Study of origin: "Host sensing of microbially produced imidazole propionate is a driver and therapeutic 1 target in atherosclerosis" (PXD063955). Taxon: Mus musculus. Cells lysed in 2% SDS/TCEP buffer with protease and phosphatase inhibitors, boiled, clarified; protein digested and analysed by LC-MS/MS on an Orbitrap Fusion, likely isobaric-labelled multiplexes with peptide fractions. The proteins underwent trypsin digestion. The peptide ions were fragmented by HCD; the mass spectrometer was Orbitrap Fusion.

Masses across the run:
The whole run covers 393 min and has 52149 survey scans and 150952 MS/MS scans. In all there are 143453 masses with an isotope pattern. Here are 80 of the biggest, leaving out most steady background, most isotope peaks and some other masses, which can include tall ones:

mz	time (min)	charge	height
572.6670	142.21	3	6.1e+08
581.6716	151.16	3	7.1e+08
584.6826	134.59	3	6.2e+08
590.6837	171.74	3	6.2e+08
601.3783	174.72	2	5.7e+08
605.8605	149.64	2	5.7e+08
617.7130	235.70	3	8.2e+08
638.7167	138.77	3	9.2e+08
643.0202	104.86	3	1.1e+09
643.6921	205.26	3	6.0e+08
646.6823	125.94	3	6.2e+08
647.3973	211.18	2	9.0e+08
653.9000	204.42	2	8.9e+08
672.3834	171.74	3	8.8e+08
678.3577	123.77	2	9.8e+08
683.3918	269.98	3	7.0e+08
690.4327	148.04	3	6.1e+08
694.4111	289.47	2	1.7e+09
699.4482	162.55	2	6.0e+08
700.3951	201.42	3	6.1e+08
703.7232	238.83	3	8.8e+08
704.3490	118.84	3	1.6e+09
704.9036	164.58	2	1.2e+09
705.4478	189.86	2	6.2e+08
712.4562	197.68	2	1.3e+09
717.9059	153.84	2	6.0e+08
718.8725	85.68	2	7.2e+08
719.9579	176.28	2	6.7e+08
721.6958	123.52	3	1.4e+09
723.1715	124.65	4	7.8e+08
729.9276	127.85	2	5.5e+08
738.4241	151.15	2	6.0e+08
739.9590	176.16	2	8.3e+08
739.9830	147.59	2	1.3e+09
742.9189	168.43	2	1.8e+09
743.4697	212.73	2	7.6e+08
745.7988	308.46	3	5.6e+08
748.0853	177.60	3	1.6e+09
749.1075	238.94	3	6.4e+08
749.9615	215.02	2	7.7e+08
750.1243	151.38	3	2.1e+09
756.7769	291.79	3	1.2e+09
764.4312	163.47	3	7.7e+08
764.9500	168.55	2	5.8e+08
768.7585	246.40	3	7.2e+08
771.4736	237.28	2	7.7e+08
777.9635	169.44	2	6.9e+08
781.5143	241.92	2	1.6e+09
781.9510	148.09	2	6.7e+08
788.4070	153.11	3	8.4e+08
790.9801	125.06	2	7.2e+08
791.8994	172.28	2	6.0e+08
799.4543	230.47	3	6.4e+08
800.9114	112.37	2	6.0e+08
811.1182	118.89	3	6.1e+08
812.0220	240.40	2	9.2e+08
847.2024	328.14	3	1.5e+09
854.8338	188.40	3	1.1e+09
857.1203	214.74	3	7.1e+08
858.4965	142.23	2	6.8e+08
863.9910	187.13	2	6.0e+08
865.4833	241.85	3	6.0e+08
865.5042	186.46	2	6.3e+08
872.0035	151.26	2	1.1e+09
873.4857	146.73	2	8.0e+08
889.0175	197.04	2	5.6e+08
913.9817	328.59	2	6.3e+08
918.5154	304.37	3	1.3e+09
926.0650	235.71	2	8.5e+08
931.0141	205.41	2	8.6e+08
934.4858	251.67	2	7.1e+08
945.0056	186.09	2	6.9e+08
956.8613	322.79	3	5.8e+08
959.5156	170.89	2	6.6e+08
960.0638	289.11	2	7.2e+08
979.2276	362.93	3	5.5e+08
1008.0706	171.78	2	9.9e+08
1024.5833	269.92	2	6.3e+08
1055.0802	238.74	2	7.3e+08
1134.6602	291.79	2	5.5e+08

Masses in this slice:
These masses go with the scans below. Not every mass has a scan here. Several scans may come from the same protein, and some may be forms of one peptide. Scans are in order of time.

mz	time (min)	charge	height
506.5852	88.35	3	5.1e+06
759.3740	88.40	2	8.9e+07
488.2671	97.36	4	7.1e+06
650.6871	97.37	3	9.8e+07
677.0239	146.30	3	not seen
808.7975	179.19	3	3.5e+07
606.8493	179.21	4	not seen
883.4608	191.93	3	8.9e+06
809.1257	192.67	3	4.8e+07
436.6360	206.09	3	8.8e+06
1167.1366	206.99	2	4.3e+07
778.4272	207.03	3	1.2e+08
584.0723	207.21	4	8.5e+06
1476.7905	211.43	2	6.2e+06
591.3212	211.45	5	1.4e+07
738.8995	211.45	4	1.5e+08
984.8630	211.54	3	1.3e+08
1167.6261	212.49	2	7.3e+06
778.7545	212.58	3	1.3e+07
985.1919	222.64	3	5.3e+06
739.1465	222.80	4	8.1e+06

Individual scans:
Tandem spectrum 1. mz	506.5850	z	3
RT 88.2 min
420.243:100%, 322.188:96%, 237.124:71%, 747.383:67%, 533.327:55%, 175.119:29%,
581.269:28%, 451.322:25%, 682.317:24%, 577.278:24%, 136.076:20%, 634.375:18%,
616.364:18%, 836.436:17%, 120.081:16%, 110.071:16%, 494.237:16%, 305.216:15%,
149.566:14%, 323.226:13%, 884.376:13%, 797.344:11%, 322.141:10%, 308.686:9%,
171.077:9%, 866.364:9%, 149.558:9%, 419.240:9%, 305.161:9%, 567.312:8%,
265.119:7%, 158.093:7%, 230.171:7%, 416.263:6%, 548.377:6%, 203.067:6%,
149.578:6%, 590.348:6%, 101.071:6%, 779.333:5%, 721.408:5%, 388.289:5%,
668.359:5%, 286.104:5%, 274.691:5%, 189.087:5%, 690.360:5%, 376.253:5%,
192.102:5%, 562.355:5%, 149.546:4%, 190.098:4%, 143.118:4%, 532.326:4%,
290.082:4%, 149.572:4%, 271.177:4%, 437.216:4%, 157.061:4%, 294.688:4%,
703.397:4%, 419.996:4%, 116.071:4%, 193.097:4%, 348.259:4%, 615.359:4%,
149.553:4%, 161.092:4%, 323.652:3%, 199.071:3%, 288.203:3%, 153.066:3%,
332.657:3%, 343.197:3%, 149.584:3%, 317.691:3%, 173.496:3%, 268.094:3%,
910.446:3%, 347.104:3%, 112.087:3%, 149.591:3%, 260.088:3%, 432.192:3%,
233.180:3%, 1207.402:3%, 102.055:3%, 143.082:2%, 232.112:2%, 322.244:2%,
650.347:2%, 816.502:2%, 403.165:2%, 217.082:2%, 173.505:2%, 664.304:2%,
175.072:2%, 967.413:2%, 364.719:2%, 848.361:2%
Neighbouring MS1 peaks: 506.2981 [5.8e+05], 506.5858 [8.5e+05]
Call: [+304.2071]-DITSDTSGDFR (very strong)
Fragment matches: 420.243 = b1; 322.188 = y2; 533.327 = b2; 175.119 = y1; 581.269 = y5; 682.317 = y6; 634.375 = b3; 616.364 = b3-H2O; 836.436 = b5; 120.081 = F immonium; 494.237 = y4; 305.216 = intact tag; 884.376 = y8; 797.344 = y7; 171.077 = TS-H2O internal; 866.364 = y8-H2O; 305.161 = y2-NH3; 158.093 = y1-NH3; 203.067 = SD internal; 779.333 = y7-H2O; 721.408 = b4; 189.087 = TS internal; 437.216 = y3; 703.397 = b4-H2O; 161.092 = TS-CO internal; 199.071 = DT-H2O internal; 332.657 = y6-H2O 2+; 112.087 = R-NH3 immonium; 260.088 = SGD internal; 217.082 = DT internal; 664.304 = y6-H2O; 175.072 = SD-CO internal; 967.413 = y9-H2O

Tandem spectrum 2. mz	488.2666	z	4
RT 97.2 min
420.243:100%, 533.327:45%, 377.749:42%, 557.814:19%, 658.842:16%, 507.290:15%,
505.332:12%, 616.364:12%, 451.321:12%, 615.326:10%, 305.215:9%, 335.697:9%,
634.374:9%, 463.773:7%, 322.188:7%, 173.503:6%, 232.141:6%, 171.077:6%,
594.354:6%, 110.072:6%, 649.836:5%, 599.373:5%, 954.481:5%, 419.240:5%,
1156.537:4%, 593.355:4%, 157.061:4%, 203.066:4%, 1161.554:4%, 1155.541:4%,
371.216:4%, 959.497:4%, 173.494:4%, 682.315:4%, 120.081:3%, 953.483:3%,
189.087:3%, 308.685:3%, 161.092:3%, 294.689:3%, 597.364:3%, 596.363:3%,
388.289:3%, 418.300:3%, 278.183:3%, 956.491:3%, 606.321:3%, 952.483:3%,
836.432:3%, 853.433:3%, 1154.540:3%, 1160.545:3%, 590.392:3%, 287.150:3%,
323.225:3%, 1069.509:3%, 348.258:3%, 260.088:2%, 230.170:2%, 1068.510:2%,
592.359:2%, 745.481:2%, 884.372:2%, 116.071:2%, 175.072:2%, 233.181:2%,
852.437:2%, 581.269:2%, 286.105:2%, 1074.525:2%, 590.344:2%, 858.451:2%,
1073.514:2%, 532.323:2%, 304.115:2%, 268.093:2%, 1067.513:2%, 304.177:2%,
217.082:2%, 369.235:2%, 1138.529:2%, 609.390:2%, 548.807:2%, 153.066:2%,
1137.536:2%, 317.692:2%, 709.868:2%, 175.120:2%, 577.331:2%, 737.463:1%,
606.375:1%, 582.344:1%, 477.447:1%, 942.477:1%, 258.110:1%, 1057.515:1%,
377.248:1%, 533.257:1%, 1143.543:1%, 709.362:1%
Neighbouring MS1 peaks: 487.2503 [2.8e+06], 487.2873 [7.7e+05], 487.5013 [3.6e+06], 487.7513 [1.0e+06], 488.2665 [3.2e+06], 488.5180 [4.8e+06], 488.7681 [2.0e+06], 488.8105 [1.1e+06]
Compared with scan 1, this peptide measures about 432.30 Da heavier. The peaks in common include scan 1's b1, b2, b3 and b5.
Call: [+304.2071]-DITSDTSGDFRK[+304.2071] (very strong)
Fragment matches: 420.243 = b1; 533.327 = b2; 377.749 = y3 2+; 557.814 = y7 2+; 658.842 = y9 2+; 507.290 = y6 2+; 505.332 = a2; 616.364 = b3-H2O; 451.321 = y1; 615.326 = y8 2+; 305.215 = intact tag; 634.374 = b3; 463.773 = y5 2+; 171.077 = TS-H2O internal; 649.836 = y9-H2O 2+; 203.066 = SD internal; 120.081 = F immonium; 189.087 = TS internal; 161.092 = TS-CO internal; 606.321 = y8-H2O 2+; 836.432 = b5; 590.392 = y2-NH3; 260.088 = SGD internal; 175.072 = SD-CO internal; 286.105 = TSD-H2O internal; 304.115 = TSD internal; 304.177 = FR internal; 217.082 = DT internal; 369.235 = y3-NH3 2+; 548.807 = y7-H2O 2+; 709.868 = y10 2+ 13C; 737.463 = y3-NH3; 606.375 = a3; 709.362 = y10 2+

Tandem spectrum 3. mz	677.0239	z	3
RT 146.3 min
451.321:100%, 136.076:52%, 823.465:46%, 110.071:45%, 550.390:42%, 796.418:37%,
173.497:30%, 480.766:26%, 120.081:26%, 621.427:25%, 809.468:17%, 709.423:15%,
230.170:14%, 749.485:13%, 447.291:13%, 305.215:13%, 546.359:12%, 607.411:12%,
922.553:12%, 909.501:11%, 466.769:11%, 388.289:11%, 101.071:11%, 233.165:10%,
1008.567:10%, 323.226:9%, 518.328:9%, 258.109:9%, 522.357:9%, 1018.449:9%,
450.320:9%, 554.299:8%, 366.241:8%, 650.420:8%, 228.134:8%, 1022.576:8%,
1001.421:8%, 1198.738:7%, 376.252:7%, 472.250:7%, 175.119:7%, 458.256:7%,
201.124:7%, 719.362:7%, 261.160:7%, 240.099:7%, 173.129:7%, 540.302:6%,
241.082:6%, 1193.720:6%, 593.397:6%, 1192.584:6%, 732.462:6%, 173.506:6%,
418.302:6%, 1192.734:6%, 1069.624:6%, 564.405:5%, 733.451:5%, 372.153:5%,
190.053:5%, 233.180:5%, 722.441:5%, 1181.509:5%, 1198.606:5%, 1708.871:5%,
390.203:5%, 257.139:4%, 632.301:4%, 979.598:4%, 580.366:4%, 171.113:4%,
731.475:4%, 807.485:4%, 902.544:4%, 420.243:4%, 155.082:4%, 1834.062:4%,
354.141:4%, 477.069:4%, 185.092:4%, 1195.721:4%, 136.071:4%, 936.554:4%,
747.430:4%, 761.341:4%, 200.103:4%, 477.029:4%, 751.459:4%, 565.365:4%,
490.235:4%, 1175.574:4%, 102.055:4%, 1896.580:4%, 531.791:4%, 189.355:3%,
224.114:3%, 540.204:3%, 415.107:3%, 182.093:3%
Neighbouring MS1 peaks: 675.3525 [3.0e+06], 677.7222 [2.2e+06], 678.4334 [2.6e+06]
Call: FLENQEQEYVQAVK[+304.2071] (very strong)
Fragment matches: 451.321 = y1; 136.076 = Y immonium; 550.390 = y2; 120.081 = F immonium; 621.427 = y3; 749.485 = y4; 305.215 = intact tag; 101.071 = Q immonium; 233.165 = a2; 1018.449 = b8; 1001.421 = b8-NH3; 261.160 = b2; 732.462 = y4-NH3; 372.153 = ENQ internal; 1181.509 = b9; 390.203 = b3; 632.301 = b5; 731.475 = y4-H2O; 354.141 = ENQ-H2O internal; 761.341 = b6; 102.055 = E immonium

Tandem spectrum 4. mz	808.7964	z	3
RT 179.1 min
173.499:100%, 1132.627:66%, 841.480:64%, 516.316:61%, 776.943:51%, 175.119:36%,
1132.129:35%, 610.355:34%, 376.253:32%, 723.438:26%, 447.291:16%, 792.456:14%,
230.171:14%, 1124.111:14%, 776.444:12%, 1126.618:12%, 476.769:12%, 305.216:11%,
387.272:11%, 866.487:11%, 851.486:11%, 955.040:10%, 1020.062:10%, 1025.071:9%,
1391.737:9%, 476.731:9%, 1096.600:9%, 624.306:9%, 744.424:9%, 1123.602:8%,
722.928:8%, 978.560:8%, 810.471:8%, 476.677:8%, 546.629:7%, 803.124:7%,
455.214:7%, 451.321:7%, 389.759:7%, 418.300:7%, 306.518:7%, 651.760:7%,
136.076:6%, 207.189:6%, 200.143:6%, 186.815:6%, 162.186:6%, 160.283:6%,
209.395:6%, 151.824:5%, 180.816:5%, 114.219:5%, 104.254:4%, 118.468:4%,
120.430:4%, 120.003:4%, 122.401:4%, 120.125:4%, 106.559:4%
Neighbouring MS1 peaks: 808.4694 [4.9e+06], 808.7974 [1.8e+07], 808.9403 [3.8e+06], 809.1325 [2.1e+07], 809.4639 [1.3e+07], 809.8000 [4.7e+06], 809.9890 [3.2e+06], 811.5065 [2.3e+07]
Call: [+304.2071]-AAYLQENGK[+304.2071]PLDEVLR (very strong)
Fragment matches: 841.480 = y7; 516.316 = y4; 175.119 = y1; 610.355 = b3; 376.253 = b1; 723.438 = b4; 447.291 = b2; 792.456 = b9 2+; 305.216 = intact tag; 387.272 = y3; 955.040 = b12 2+; 1025.071 = y15 2+; 744.424 = y6; 722.928 = y10 2+; 803.124 = precursor-NH3 3+; 455.214 = PLDE internal; 136.076 = Y immonium

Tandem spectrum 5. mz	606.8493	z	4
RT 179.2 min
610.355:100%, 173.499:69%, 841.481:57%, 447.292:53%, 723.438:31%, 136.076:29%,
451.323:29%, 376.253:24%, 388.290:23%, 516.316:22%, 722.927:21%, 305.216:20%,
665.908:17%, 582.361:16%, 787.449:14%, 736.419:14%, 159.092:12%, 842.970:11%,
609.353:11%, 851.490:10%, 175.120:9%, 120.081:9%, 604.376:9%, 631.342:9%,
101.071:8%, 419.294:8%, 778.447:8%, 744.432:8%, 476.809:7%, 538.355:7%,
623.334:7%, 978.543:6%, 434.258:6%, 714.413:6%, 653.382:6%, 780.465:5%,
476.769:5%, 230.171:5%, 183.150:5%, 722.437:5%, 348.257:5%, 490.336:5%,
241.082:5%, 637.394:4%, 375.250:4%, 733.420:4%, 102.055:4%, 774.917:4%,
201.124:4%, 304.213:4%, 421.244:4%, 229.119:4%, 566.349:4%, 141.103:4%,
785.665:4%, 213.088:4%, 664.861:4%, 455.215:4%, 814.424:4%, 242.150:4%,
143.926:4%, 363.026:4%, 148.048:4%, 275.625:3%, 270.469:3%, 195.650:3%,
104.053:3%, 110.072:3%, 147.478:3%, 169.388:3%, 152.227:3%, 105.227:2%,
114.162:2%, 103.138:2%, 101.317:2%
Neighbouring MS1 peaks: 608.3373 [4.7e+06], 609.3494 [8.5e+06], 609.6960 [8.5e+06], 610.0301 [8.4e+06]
The same neutral mass as scan 4, in a different charge state and at about the same time. Recurring here: scan 4's b2, b3, b4, y1, y4, y6, y7 and y10 2+.
Call: [+304.2071]-AAYLQENGK[+304.2071]PLDEVLR (very strong)
Fragment matches: 610.355 = b3; 841.481 = y7; 447.292 = b2; 723.438 = b4; 136.076 = Y immonium; 376.253 = b1; 516.316 = y4; 722.927 = y10 2+; 305.216 = intact tag; 665.908 = y9 2+; 582.361 = a3; 787.449 = y11 2+; 842.970 = y12-NH3 2+; 851.490 = b5; 175.120 = y1; 604.376 = NGK[+304.2071] internal; 631.342 = y5; 101.071 = Q immonium; 419.294 = a2; 778.447 = y11-H2O 2+; 744.432 = y6; 714.413 = y10-NH3 2+; 348.257 = a1; 490.336 = GK[+304.2071] internal; 637.394 = y8 2+; 733.420 = ENGK[+304.2071] internal; 102.055 = E immonium; 201.124 = LD-CO internal; 421.244 = y7 2+; 229.119 = LD internal; 455.215 = PLDE internal; 242.150 = LQ internal

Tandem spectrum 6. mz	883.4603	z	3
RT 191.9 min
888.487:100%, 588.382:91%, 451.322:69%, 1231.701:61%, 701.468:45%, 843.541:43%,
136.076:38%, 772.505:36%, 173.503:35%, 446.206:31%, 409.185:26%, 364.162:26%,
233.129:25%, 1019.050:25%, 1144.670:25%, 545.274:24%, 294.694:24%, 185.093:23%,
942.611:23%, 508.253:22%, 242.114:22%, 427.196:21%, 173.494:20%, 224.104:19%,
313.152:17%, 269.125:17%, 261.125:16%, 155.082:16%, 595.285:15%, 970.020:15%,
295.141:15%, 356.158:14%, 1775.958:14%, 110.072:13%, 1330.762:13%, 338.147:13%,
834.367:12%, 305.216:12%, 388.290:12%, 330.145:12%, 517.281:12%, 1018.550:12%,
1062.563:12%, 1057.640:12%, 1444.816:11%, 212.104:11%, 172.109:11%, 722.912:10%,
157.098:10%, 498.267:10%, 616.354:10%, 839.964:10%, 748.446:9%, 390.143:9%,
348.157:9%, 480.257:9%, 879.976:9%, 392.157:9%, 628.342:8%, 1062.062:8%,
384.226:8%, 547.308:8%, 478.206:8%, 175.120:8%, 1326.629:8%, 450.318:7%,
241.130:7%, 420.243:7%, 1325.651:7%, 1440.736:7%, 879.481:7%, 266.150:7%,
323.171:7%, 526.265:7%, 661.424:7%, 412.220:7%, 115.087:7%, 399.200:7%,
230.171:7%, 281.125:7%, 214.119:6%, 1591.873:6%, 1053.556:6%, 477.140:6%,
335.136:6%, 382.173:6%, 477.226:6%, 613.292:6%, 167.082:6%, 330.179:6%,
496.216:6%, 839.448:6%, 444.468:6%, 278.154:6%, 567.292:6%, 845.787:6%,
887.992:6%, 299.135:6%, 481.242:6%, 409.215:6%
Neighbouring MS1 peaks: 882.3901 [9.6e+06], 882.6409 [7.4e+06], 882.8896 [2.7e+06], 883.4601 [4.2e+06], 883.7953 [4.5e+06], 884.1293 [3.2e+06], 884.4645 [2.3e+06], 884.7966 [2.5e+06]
Call: GGPGSAVSPYPSFNVSSDVAALHK[+304.2071] (very strong)
Fragment matches: 888.487 = y14 2+; 588.382 = y2; 451.322 = y1; 1231.701 = y9; 701.468 = y3; 843.541 = y5; 136.076 = Y immonium; 772.505 = y4; 446.206 = PSFN internal; 409.185 = b6-H2O; 233.129 = PY-CO internal; 1019.050 = y16 2+ 13C; 1144.670 = y8; 545.274 = PSFNV internal; 294.694 = y2 2+; 185.093 = SP internal; 942.611 = y6; 508.253 = b7-H2O; 242.114 = PGS internal; 427.196 = b6; 224.104 = PGS-H2O internal; 313.152 = PGSA internal; 269.125 = b4; 261.125 = PY internal; 155.082 = GP internal; 595.285 = b8-H2O; 970.020 = y15 2+; 356.158 = b5; 1775.958 = y14; 110.072 = H immonium; 1330.762 = y10; 338.147 = b5-H2O; 305.216 = intact tag; 330.145 = SPY-H2O internal; 1018.550 = y16 2+; 1062.563 = y17 2+ 13C; 1057.640 = y7; 1444.816 = y11; 212.104 = b3; 722.912 = y11 2+; 157.098 = SP-CO internal; 498.267 = a7; 616.354 = y9 2+; 839.964 = y13 2+; 348.157 = SPY internal; 879.976 = y14-NH3 2+; 1062.062 = y17 2+; 241.130 = a4; 879.481 = y14-H2O 2+; 526.265 = b7; 412.220 = PGSAV internal; 399.200 = a6; 214.119 = NV internal; 1591.873 = y12; 1053.556 = y17-NH3 2+; 613.292 = b8; 167.082 = SP-H2O internal; 299.135 = GPGS internal

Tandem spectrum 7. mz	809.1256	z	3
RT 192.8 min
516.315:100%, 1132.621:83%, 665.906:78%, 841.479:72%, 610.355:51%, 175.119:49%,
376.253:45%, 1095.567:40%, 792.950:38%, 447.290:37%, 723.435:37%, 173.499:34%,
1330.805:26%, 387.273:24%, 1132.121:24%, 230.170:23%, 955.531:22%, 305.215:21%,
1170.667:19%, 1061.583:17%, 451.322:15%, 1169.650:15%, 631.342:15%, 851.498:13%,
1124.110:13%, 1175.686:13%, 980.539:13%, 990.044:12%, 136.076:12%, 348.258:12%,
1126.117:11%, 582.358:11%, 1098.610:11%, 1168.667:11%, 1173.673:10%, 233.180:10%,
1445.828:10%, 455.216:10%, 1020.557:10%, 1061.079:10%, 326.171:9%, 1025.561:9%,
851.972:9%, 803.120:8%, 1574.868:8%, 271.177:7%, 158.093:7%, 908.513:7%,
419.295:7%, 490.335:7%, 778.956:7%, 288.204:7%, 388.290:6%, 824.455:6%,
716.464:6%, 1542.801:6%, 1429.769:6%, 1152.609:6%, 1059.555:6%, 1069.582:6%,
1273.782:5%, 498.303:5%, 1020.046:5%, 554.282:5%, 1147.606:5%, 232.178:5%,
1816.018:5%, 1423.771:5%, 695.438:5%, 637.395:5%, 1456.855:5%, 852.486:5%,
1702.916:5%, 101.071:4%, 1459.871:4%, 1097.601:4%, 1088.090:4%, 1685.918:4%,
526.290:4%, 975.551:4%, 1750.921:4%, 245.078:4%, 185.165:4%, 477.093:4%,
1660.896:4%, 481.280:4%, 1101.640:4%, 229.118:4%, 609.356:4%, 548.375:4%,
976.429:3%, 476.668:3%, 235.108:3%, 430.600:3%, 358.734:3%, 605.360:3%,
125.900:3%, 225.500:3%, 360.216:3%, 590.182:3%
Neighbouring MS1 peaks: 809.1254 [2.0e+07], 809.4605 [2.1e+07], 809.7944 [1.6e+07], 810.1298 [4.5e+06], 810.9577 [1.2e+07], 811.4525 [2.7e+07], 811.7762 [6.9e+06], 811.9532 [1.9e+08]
Relative to scan 5, the neutral mass is about 0.99 Da heavier. Shared peaks include that scan's b4, b5, y1, y4, y5, y7, y8 2+ and y9 2+.
Call: [+304.2071]-AAYLQEN[+0.9840]GK[+304.2071]PLDEVLR (very strong)
Fragment matches: 516.315 = y4; 665.906 = y9 2+; 841.479 = y7; 610.355 = b3; 175.119 = y1; 376.253 = b1; 1095.567 = b7; 792.950 = b9 2+; 447.290 = b2; 723.435 = b4; 1330.805 = y9; 387.273 = y3; 955.531 = b12 2+; 305.215 = intact tag; 1061.583 = b14-NH3 2+ 13C; 631.342 = y5; 851.498 = b5; 980.539 = b6; 990.044 = y14 2+; 136.076 = Y immonium; 348.258 = a1; 582.358 = a3; 1445.828 = y10; 455.216 = PLDE internal; 1020.557 = b13 2+ 13C; 1061.079 = b14-NH3 2+; 326.171 = PLD internal; 1025.561 = y15 2+; 851.972 = y12 2+; 803.120 = precursor-H2O 3+; 1574.868 = y11; 271.177 = y2-NH3; 158.093 = y1-NH3; 908.513 = y13 2+; 419.295 = a2; 490.335 = GK[+304.2071] internal; 288.204 = y2; 824.455 = y7-NH3; 1069.582 = b14 2+; 1273.782 = y8; 498.303 = y4-H2O; 1020.046 = b13 2+; 554.282 = PLDEV internal; 1816.018 = y13; 695.438 = a4; 637.395 = y8 2+; 101.071 = Q immonium; 1685.918 = y12-NH3; 245.078 = EN[+0.9840] internal; 229.118 = LD internal; 235.108 = AY internal; 605.360 = N[+0.9840]GK[+304.2071] internal

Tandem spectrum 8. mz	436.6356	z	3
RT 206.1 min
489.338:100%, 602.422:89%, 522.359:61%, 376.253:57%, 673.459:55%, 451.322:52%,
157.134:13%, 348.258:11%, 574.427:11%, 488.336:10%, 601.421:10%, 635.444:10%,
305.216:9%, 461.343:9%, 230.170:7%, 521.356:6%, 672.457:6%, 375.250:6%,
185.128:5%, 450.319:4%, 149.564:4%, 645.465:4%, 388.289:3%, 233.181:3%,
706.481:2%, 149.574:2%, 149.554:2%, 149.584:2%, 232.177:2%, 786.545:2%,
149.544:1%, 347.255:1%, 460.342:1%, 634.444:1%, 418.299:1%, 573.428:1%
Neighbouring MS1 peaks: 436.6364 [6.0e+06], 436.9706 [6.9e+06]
Call: [+304.2071]-ALLALAK[+304.2071] (very strong)
Fragment matches: 489.338 = b2; 602.422 = b3; 522.359 = y2; 376.253 = b1; 673.459 = b4; 451.322 = y1; 157.134 = LA-CO internal; 348.258 = a1; 574.427 = a3; 635.444 = y3; 305.216 = intact tag; 461.343 = a2; 185.128 = LA internal; 645.465 = a4; 706.481 = y4; 786.545 = b5

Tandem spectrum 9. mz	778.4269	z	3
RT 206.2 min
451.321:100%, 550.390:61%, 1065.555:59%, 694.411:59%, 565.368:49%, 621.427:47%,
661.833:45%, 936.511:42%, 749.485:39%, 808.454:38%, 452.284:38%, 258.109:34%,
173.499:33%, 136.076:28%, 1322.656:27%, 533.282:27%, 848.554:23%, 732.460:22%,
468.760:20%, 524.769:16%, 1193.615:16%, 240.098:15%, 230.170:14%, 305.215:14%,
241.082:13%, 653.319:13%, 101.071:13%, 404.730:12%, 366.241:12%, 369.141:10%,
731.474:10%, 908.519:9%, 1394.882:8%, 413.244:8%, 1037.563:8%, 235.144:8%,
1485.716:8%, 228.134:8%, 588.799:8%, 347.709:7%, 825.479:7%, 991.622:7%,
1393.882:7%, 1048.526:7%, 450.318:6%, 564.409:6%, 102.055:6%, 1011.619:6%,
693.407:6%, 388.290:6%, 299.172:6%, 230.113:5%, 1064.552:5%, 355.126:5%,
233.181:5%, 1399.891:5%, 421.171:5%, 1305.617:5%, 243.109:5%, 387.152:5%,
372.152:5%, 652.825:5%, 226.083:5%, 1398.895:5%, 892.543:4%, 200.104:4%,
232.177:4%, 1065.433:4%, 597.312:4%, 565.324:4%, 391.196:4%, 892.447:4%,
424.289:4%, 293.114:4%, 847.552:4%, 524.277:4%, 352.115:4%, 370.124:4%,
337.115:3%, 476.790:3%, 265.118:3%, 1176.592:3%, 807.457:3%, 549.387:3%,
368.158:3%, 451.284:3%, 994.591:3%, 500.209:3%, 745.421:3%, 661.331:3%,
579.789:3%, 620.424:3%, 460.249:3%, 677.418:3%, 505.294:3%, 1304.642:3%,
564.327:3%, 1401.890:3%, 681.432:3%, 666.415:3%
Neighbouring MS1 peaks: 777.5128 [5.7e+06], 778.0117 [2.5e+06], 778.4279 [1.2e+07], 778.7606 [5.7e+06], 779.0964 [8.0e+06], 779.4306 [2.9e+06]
Compared with scan 3, this peptide measures about 304.21 Da heavier. Shared peaks include that scan's y1, y2, y3 and y4. Moved by the same mass: that scan's b2 to 565.368, b3 to 694.411, b5 to 936.511, b6 to 1065.555, b8 to 1322.656.
Call: [+304.2071]-FLENQEQEYVQAVK[+304.2071] (very strong)
Fragment matches: 451.321 = y1; 550.390 = y2; 1065.555 = b6; 694.411 = b3; 565.368 = b2; 621.427 = y3; 936.511 = b5; 749.485 = y4; 808.454 = b4; 452.284 = b1; 258.109 = QE internal; 136.076 = Y immonium; 1322.656 = b8; 848.554 = y5; 732.460 = y4-NH3; 1193.615 = b7; 240.098 = QE-H2O internal; 305.215 = intact tag; 101.071 = Q immonium; 369.141 = EQE-H2O internal; 731.474 = y4-H2O; 908.519 = a5; 1037.563 = a6; 1485.716 = b9; 228.134 = VQ internal; 1048.526 = b6-NH3; 102.055 = E immonium; 1011.619 = y6; 299.172 = VQA internal; 230.113 = QE-CO internal; 421.171 = QEY internal; 243.109 = NQ internal; 387.152 = EQE internal; 372.152 = ENQ internal; 200.104 = QA internal; 391.196 = YVQ internal; 424.289 = a1; 293.114 = EY internal; 265.118 = EY-CO internal; 1176.592 = b7-NH3; 994.591 = y6-NH3; 500.209 = NQEQ internal; 1304.642 = b8-H2O; 666.415 = a3

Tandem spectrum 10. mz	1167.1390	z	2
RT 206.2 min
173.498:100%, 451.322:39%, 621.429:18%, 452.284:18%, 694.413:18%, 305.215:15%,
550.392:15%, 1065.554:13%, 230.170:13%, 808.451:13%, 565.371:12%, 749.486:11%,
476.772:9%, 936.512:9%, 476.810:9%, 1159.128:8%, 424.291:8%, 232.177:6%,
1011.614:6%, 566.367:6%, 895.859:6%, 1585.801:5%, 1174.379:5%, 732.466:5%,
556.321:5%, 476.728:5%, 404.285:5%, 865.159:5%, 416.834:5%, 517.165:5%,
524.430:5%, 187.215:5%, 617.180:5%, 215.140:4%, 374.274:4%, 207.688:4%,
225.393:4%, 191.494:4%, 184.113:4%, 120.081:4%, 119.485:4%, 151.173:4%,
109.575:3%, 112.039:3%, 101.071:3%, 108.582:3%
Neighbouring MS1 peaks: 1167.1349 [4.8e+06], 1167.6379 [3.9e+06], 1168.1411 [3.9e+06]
Same neutral mass as scan 9, at another charge and at about the same time. The peaks in common include scan 9's b4, b5, b6, y1, y2, y3, y4 and y6.
Call: [+304.2071]-FLENQEQEYVQAVK[+304.2071] (very strong)
Fragment matches: 451.322 = y1; 621.429 = y3; 452.284 = b1; 694.413 = b3; 305.215 = intact tag; 550.392 = y2; 1065.554 = b6; 808.451 = b4; 565.371 = b2; 749.486 = y4; 936.512 = b5; 424.291 = a1; 1011.614 = y6; 732.466 = y4-NH3; 120.081 = F immonium; 101.071 = Q immonium

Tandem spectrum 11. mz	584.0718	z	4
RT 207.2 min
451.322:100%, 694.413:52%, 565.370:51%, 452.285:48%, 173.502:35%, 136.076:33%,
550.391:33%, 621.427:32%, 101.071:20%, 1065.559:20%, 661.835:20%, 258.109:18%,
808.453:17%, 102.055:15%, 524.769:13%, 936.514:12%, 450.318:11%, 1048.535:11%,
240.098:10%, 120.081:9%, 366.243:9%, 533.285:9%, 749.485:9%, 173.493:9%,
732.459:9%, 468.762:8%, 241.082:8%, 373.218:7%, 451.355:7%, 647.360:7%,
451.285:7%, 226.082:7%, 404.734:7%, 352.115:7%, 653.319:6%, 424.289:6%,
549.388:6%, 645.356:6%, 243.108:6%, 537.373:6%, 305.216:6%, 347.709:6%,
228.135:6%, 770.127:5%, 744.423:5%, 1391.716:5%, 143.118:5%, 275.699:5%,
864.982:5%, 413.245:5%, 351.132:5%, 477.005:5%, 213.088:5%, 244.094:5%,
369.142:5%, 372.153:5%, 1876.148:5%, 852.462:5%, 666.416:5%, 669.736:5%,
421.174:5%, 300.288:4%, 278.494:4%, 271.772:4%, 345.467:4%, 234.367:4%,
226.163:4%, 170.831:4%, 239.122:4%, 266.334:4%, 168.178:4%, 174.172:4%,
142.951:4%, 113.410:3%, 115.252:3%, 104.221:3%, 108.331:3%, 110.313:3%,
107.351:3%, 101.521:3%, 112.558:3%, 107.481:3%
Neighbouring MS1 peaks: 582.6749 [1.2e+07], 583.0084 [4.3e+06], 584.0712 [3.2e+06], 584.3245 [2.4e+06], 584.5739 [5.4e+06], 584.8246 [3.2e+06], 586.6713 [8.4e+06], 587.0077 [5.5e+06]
Same neutral mass as scan 9, at another charge. Recurring here: that scan's b3, b4, b5, b6, y1, y2, y3 and y4.
Call: [+304.2071]-FLENQEQEYVQAVK[+304.2071] (very strong)
Fragment matches: 451.322 = y1; 694.413 = b3; 565.370 = b2; 452.285 = b1; 136.076 = Y immonium; 550.391 = y2; 621.427 = y3; 101.071 = Q immonium; 1065.559 = b6; 258.109 = QE internal; 808.453 = b4; 102.055 = E immonium; 936.514 = b5; 1048.535 = b6-NH3; 240.098 = QE-H2O internal; 120.081 = F immonium; 749.485 = y4; 732.459 = y4-NH3; 226.082 = EN-H2O internal; 424.289 = a1; 243.108 = NQ internal; 537.373 = a2; 305.216 = intact tag; 228.135 = VQ internal; 275.699 = y2 2+; 244.094 = EN internal; 372.153 = ENQ internal; 666.416 = a3; 421.174 = QEY internal; 226.163 = y1 2+

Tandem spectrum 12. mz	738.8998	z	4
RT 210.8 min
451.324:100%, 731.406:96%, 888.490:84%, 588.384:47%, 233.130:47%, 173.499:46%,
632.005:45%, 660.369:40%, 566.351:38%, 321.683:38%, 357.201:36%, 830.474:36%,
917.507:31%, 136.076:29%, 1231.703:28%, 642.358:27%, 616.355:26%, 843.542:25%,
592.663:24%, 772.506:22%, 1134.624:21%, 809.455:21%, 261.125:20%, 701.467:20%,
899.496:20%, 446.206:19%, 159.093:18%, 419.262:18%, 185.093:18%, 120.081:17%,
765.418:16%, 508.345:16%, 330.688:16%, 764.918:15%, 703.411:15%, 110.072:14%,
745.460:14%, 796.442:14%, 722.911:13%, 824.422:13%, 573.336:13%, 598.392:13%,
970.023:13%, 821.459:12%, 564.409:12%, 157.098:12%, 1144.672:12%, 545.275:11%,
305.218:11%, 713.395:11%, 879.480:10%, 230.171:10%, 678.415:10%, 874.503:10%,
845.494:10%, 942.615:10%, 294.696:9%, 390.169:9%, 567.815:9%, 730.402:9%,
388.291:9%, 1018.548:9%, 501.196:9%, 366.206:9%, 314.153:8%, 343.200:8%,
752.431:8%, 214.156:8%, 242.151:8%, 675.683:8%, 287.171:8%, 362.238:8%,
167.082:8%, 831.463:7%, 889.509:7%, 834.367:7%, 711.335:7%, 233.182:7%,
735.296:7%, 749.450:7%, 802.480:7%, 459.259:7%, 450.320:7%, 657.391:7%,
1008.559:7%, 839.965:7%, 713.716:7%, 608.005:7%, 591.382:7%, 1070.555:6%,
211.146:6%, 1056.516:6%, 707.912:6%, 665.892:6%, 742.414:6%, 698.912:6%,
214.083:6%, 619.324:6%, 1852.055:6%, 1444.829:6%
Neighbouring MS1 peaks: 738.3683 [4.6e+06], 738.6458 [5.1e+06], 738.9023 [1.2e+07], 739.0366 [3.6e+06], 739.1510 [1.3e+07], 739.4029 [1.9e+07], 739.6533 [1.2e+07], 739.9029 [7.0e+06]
Relative to scan 6, the neutral mass is about 304.21 Da heavier. Recurring here: scan 6's y9, y9 2+, y11, y11 2+, y13 2+, y14 2+, y15 2+ and y16 2+. Shifted by that mass: that scan's b4 to 573.336, b5 to 660.369, b6 to 731.406, b7 to 830.474, b8 to 917.507.
Call: [+304.2071]-GGPGSAVSPYPSFNVSSDVAALHK[+304.2071] (very strong)
Fragment matches: 451.324 = y1; 731.406 = b6; 888.490 = y14 2+; 588.384 = y2; 233.130 = PY-CO internal; 660.369 = b5; 830.474 = b7; 917.507 = b8; 136.076 = Y immonium; 1231.703 = y9; 642.358 = b5-H2O; 616.355 = y9 2+; 843.542 = y5; 592.663 = y14 3+; 772.506 = y4; 261.125 = PY internal; 701.467 = y3; 899.496 = b8-H2O; 446.206 = PSFN internal; 419.262 = b2; 185.093 = SP internal; 120.081 = F immonium; 703.411 = a6; 110.072 = H immonium; 796.442 = y12 2+; 722.911 = y11 2+; 573.336 = b4; 970.023 = y15 2+; 157.098 = SP-CO internal; 1144.672 = y8; 545.275 = PSFNV internal; 305.218 = intact tag; 713.395 = b6-H2O; 879.480 = y14-H2O 2+; 942.615 = y6; 294.696 = y2 2+; 1018.548 = y16 2+; 242.151 = VAA internal; 362.238 = b1; 167.082 = SP-H2O internal; 889.509 = a8; 802.480 = a7; 839.965 = y13 2+; 665.892 = y10 2+; 1444.829 = y11

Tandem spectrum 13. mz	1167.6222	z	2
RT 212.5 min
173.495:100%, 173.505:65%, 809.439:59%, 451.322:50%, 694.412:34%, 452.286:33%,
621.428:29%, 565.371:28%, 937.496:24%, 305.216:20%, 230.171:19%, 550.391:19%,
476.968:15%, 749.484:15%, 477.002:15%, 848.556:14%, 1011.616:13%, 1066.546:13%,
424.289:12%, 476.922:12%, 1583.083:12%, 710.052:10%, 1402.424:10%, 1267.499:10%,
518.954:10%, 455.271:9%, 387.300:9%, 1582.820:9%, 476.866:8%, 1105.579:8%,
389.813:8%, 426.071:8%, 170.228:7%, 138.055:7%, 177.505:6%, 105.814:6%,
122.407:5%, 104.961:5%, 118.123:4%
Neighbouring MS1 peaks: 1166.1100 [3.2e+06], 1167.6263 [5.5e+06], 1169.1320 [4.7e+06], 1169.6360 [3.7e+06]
Relative to scan 10, the neutral mass is about 0.97 Da heavier. Shared peaks include that scan's b1, b2, b3, y1, y2, y3, y4 and y6. Moved by the same mass: that scan's b5 to 937.496.
Call: [+304.2071]-FLEN[+0.9840]QEQEYVQAVK[+304.2071] (very strong)
Fragment matches: 809.439 = b4; 451.322 = y1; 694.412 = b3; 452.286 = b1; 621.428 = y3; 565.371 = b2; 937.496 = b5; 305.216 = intact tag; 550.391 = y2; 749.484 = y4; 848.556 = y5; 1011.616 = y6; 1066.546 = b6; 424.289 = a1

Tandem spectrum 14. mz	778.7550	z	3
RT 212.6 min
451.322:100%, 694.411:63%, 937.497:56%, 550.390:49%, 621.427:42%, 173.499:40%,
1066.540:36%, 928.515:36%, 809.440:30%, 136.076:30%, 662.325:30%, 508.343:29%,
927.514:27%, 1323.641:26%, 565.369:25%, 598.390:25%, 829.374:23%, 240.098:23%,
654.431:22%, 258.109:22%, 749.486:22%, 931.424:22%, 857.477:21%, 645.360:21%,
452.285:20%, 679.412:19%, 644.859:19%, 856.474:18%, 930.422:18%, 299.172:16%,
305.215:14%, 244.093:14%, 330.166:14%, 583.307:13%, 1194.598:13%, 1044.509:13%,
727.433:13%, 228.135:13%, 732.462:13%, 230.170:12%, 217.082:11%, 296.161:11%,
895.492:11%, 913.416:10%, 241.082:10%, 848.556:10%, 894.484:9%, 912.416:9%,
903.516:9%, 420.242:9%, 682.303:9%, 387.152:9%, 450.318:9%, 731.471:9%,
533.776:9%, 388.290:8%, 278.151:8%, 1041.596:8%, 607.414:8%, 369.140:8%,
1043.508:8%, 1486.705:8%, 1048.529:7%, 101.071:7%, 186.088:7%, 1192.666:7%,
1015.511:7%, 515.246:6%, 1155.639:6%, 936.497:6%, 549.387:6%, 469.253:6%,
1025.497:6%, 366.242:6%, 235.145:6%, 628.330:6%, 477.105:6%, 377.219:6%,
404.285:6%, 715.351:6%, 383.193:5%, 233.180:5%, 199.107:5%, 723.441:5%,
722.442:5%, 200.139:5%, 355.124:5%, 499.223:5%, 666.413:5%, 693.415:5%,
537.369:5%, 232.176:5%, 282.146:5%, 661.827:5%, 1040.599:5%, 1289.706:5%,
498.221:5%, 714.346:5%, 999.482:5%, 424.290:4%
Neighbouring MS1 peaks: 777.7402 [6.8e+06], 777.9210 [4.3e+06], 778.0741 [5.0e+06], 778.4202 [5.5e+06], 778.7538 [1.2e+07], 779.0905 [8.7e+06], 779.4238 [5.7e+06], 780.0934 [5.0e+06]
The same neutral mass as scan 13, in a different charge state and at about the same time. Shared peaks include scan 13's b4, b5, b6, y1, y2, y3, y4 and y5.
Call: [+304.2071]-FLEN[+0.9840]QEQEYVQAVK[+304.2071] (very strong)
Fragment matches: 451.322 = y1; 694.411 = b3; 937.497 = b5; 550.390 = y2; 621.427 = y3; 1066.540 = b6; 809.440 = b4; 136.076 = Y immonium; 1323.641 = b8; 565.369 = b2; 749.486 = y4; 452.285 = b1; 299.172 = VQA internal; 305.215 = intact tag; 1194.598 = b7; 732.462 = y4-NH3; 848.556 = y5; 387.152 = EQE internal; 731.471 = y4-H2O; 369.140 = EQE-H2O internal; 1486.705 = b9; 1048.529 = b6-H2O; 101.071 = Q immonium; 628.330 = y13 3+; 666.413 = a3; 537.369 = a2; 424.290 = a1

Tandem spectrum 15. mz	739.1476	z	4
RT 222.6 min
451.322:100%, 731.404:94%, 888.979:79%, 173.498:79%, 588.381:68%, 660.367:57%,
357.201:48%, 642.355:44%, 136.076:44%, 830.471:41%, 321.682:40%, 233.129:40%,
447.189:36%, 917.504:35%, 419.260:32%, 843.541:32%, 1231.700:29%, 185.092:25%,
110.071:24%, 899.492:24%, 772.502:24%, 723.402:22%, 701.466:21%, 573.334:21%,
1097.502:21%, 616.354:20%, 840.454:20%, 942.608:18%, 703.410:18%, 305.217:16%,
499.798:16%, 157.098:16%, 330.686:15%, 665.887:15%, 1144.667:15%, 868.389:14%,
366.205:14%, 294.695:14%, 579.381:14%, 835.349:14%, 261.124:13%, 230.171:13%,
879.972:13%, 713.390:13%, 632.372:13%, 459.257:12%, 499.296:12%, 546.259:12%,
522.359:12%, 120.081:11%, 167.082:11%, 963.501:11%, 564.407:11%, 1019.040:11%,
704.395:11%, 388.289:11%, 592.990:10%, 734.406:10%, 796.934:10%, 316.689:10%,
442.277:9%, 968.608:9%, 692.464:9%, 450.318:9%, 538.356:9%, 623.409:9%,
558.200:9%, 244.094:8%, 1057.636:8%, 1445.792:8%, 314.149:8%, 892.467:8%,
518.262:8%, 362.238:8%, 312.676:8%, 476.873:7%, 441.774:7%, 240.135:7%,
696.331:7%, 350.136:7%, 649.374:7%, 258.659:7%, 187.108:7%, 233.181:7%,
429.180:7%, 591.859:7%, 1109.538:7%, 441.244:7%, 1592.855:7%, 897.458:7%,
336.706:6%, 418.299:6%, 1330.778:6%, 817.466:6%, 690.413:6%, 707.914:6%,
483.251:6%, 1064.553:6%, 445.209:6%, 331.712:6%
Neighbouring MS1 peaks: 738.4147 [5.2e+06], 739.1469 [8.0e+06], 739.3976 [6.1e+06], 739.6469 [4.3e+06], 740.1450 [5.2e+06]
Relative to scan 12, this peptide measures about 0.99 Da heavier. Recurring here: scan 12's y3, y4, y5, y6, y8, y9, y9 2+ and y10 2+. Moved by the same mass, divided by the ion's charge: scan 12's y11 to 1445.792, y11 2+ to 723.402, y12 2+ to 796.934, y13 2+ to 840.454, y14 2+ to 888.979.
Call: [+304.2071]-GGPGSAVSPYPSFN[+0.9840]VSSDVAALHK[+304.2071] (very strong)
Fragment matches: 451.322 = y1; 731.404 = b6; 888.979 = y14 2+; 588.381 = y2; 660.367 = b5; 642.355 = b5-H2O; 136.076 = Y immonium; 830.471 = b7; 233.129 = PY-CO internal; 447.189 = PSFN[+0.9840] internal; 917.504 = b8; 419.260 = b2; 843.541 = y5; 1231.700 = y9; 185.092 = SP internal; 110.071 = H immonium; 899.492 = b8-H2O; 772.502 = y4; 723.402 = y11 2+; 701.466 = y3; 573.334 = b4; 616.354 = y9 2+; 840.454 = y13 2+; 942.608 = y6; 703.410 = a6; 305.217 = intact tag; 157.098 = SP-CO internal; 665.887 = y10 2+; 1144.667 = y8; 294.695 = y2 2+; 261.124 = PY internal; 879.972 = y14-H2O 2+; 713.390 = b6-H2O; 632.372 = a5; 546.259 = PSFN[+0.9840]V internal; 120.081 = F immonium; 167.082 = SP-H2O internal; 1019.040 = y16 2+; 592.990 = y14 3+; 796.934 = y12 2+; 1057.636 = y7; 1445.792 = y11; 362.238 = b1; 350.136 = SFN[+0.9840] internal; 187.108 = VS internal; 1592.855 = y12; 1330.778 = y10; 445.209 = SPYP internal

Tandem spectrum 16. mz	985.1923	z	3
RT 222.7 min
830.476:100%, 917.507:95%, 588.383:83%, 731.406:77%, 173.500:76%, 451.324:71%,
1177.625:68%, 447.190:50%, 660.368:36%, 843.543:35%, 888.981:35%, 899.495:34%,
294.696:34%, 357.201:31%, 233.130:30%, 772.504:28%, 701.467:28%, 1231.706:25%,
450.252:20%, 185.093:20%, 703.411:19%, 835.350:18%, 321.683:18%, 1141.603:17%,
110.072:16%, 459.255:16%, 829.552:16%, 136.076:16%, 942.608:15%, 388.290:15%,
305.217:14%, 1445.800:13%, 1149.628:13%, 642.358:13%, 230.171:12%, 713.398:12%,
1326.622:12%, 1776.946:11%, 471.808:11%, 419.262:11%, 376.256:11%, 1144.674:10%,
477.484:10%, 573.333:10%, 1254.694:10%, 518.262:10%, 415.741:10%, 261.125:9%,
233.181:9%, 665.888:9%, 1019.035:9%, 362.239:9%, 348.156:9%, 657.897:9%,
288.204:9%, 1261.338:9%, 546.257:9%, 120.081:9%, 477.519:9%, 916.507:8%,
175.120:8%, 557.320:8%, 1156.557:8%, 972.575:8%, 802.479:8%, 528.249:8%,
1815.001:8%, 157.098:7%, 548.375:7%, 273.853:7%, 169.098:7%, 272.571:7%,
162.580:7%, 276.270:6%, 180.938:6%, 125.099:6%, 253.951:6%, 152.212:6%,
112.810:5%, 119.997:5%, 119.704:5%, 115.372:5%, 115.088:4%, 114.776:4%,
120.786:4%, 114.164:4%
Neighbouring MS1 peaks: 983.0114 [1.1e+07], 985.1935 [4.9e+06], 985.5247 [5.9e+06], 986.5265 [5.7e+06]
Same neutral mass as scan 15, at another charge and at about the same time. The peaks in common include that scan's y5, y6, y8, y9, y10 2+, y11, y14 2+ and y16 2+.
Call: [+304.2071]-GGPGSAVSPYPSFN[+0.9840]VSSDVAALHK[+304.2071] (very strong)
Fragment matches: 830.476 = b7; 917.507 = b8; 588.383 = y2; 731.406 = b6; 451.324 = y1; 1177.625 = b10; 447.190 = PSFN[+0.9840] internal; 660.368 = b5; 843.543 = y5; 888.981 = y14 2+; 899.495 = b8-H2O; 294.696 = y2 2+; 233.130 = PY-CO internal; 772.504 = y4; 701.467 = y3; 1231.706 = y9; 185.093 = SP internal; 703.411 = a6; 110.072 = H immonium; 136.076 = Y immonium; 942.608 = y6; 305.217 = intact tag; 1445.800 = y11; 1149.628 = a10; 642.358 = b5-H2O; 713.398 = b6-H2O; 1776.946 = y14; 471.808 = y6 2+; 419.262 = b2; 1144.674 = y8; 573.333 = b4; 261.125 = PY internal; 665.888 = y10 2+; 1019.035 = y16 2+; 362.239 = b1; 348.156 = SPY internal; 546.257 = PSFN[+0.9840]V internal; 120.081 = F immonium; 802.479 = a7; 157.098 = SP-CO internal

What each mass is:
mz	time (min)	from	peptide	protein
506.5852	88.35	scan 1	[+304.2071]-DITSDTSGDFR	Anxa1
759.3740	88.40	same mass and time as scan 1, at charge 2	[+304.2071]-DITSDTSGDFR	Anxa1
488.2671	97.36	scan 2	[+304.2071]-DITSDTSGDFRK[+304.2071]	Anxa1
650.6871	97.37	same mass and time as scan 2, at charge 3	[+304.2071]-DITSDTSGDFRK[+304.2071]	Anxa1
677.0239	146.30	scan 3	FLENQEQEYVQAVK[+304.2071]	Anxa1
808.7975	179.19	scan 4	[+304.2071]-AAYLQENGK[+304.2071]PLDEVLR	Anxa1
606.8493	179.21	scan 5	[+304.2071]-AAYLQENGK[+304.2071]PLDEVLR	Anxa1
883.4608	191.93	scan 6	GGPGSAVSPYPSFNVSSDVAALHK[+304.2071]	Anxa1
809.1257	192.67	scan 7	[+304.2071]-AAYLQEN[+0.9840]GK[+304.2071]PLDEVLR	Anxa1
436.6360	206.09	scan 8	[+304.2071]-ALLALAK[+304.2071]	Anxa1 (or a close relative)
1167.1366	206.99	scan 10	[+304.2071]-FLENQEQEYVQAVK[+304.2071]	Anxa1
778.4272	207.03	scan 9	[+304.2071]-FLENQEQEYVQAVK[+304.2071]	Anxa1
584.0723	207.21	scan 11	[+304.2071]-FLENQEQEYVQAVK[+304.2071]	Anxa1
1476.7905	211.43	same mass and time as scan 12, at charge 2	[+304.2071]-GGPGSAVSPYPSFNVSSDVAALHK[+304.2071]	Anxa1
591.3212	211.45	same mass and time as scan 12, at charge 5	[+304.2071]-GGPGSAVSPYPSFNVSSDVAALHK[+304.2071]	Anxa1
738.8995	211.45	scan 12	[+304.2071]-GGPGSAVSPYPSFNVSSDVAALHK[+304.2071]	Anxa1
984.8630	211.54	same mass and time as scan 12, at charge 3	[+304.2071]-GGPGSAVSPYPSFNVSSDVAALHK[+304.2071]	Anxa1
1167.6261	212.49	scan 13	[+304.2071]-FLEN[+0.9840]QEQEYVQAVK[+304.2071]	Anxa1
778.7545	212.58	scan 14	[+304.2071]-FLEN[+0.9840]QEQEYVQAVK[+304.2071]	Anxa1
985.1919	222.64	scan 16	[+304.2071]-GGPGSAVSPYPSFN[+0.9840]VSSDVAALHK[+304.2071]	Anxa1
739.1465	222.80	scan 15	[+304.2071]-GGPGSAVSPYPSFN[+0.9840]VSSDVAALHK[+304.2071]	Anxa1

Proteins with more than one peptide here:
- Scans 1, 2, 3, 4, 5, 6, 7, 8, 9, 10, 11, 12, 13, 14, 15 and 16: 6 peptides of Annexin A1 (Anxa1, P10107). These scans cover residues 13-26, 30-53, 82-97 and 167-185 of its 346 residues. 1 of the peptides could also come from a close relative.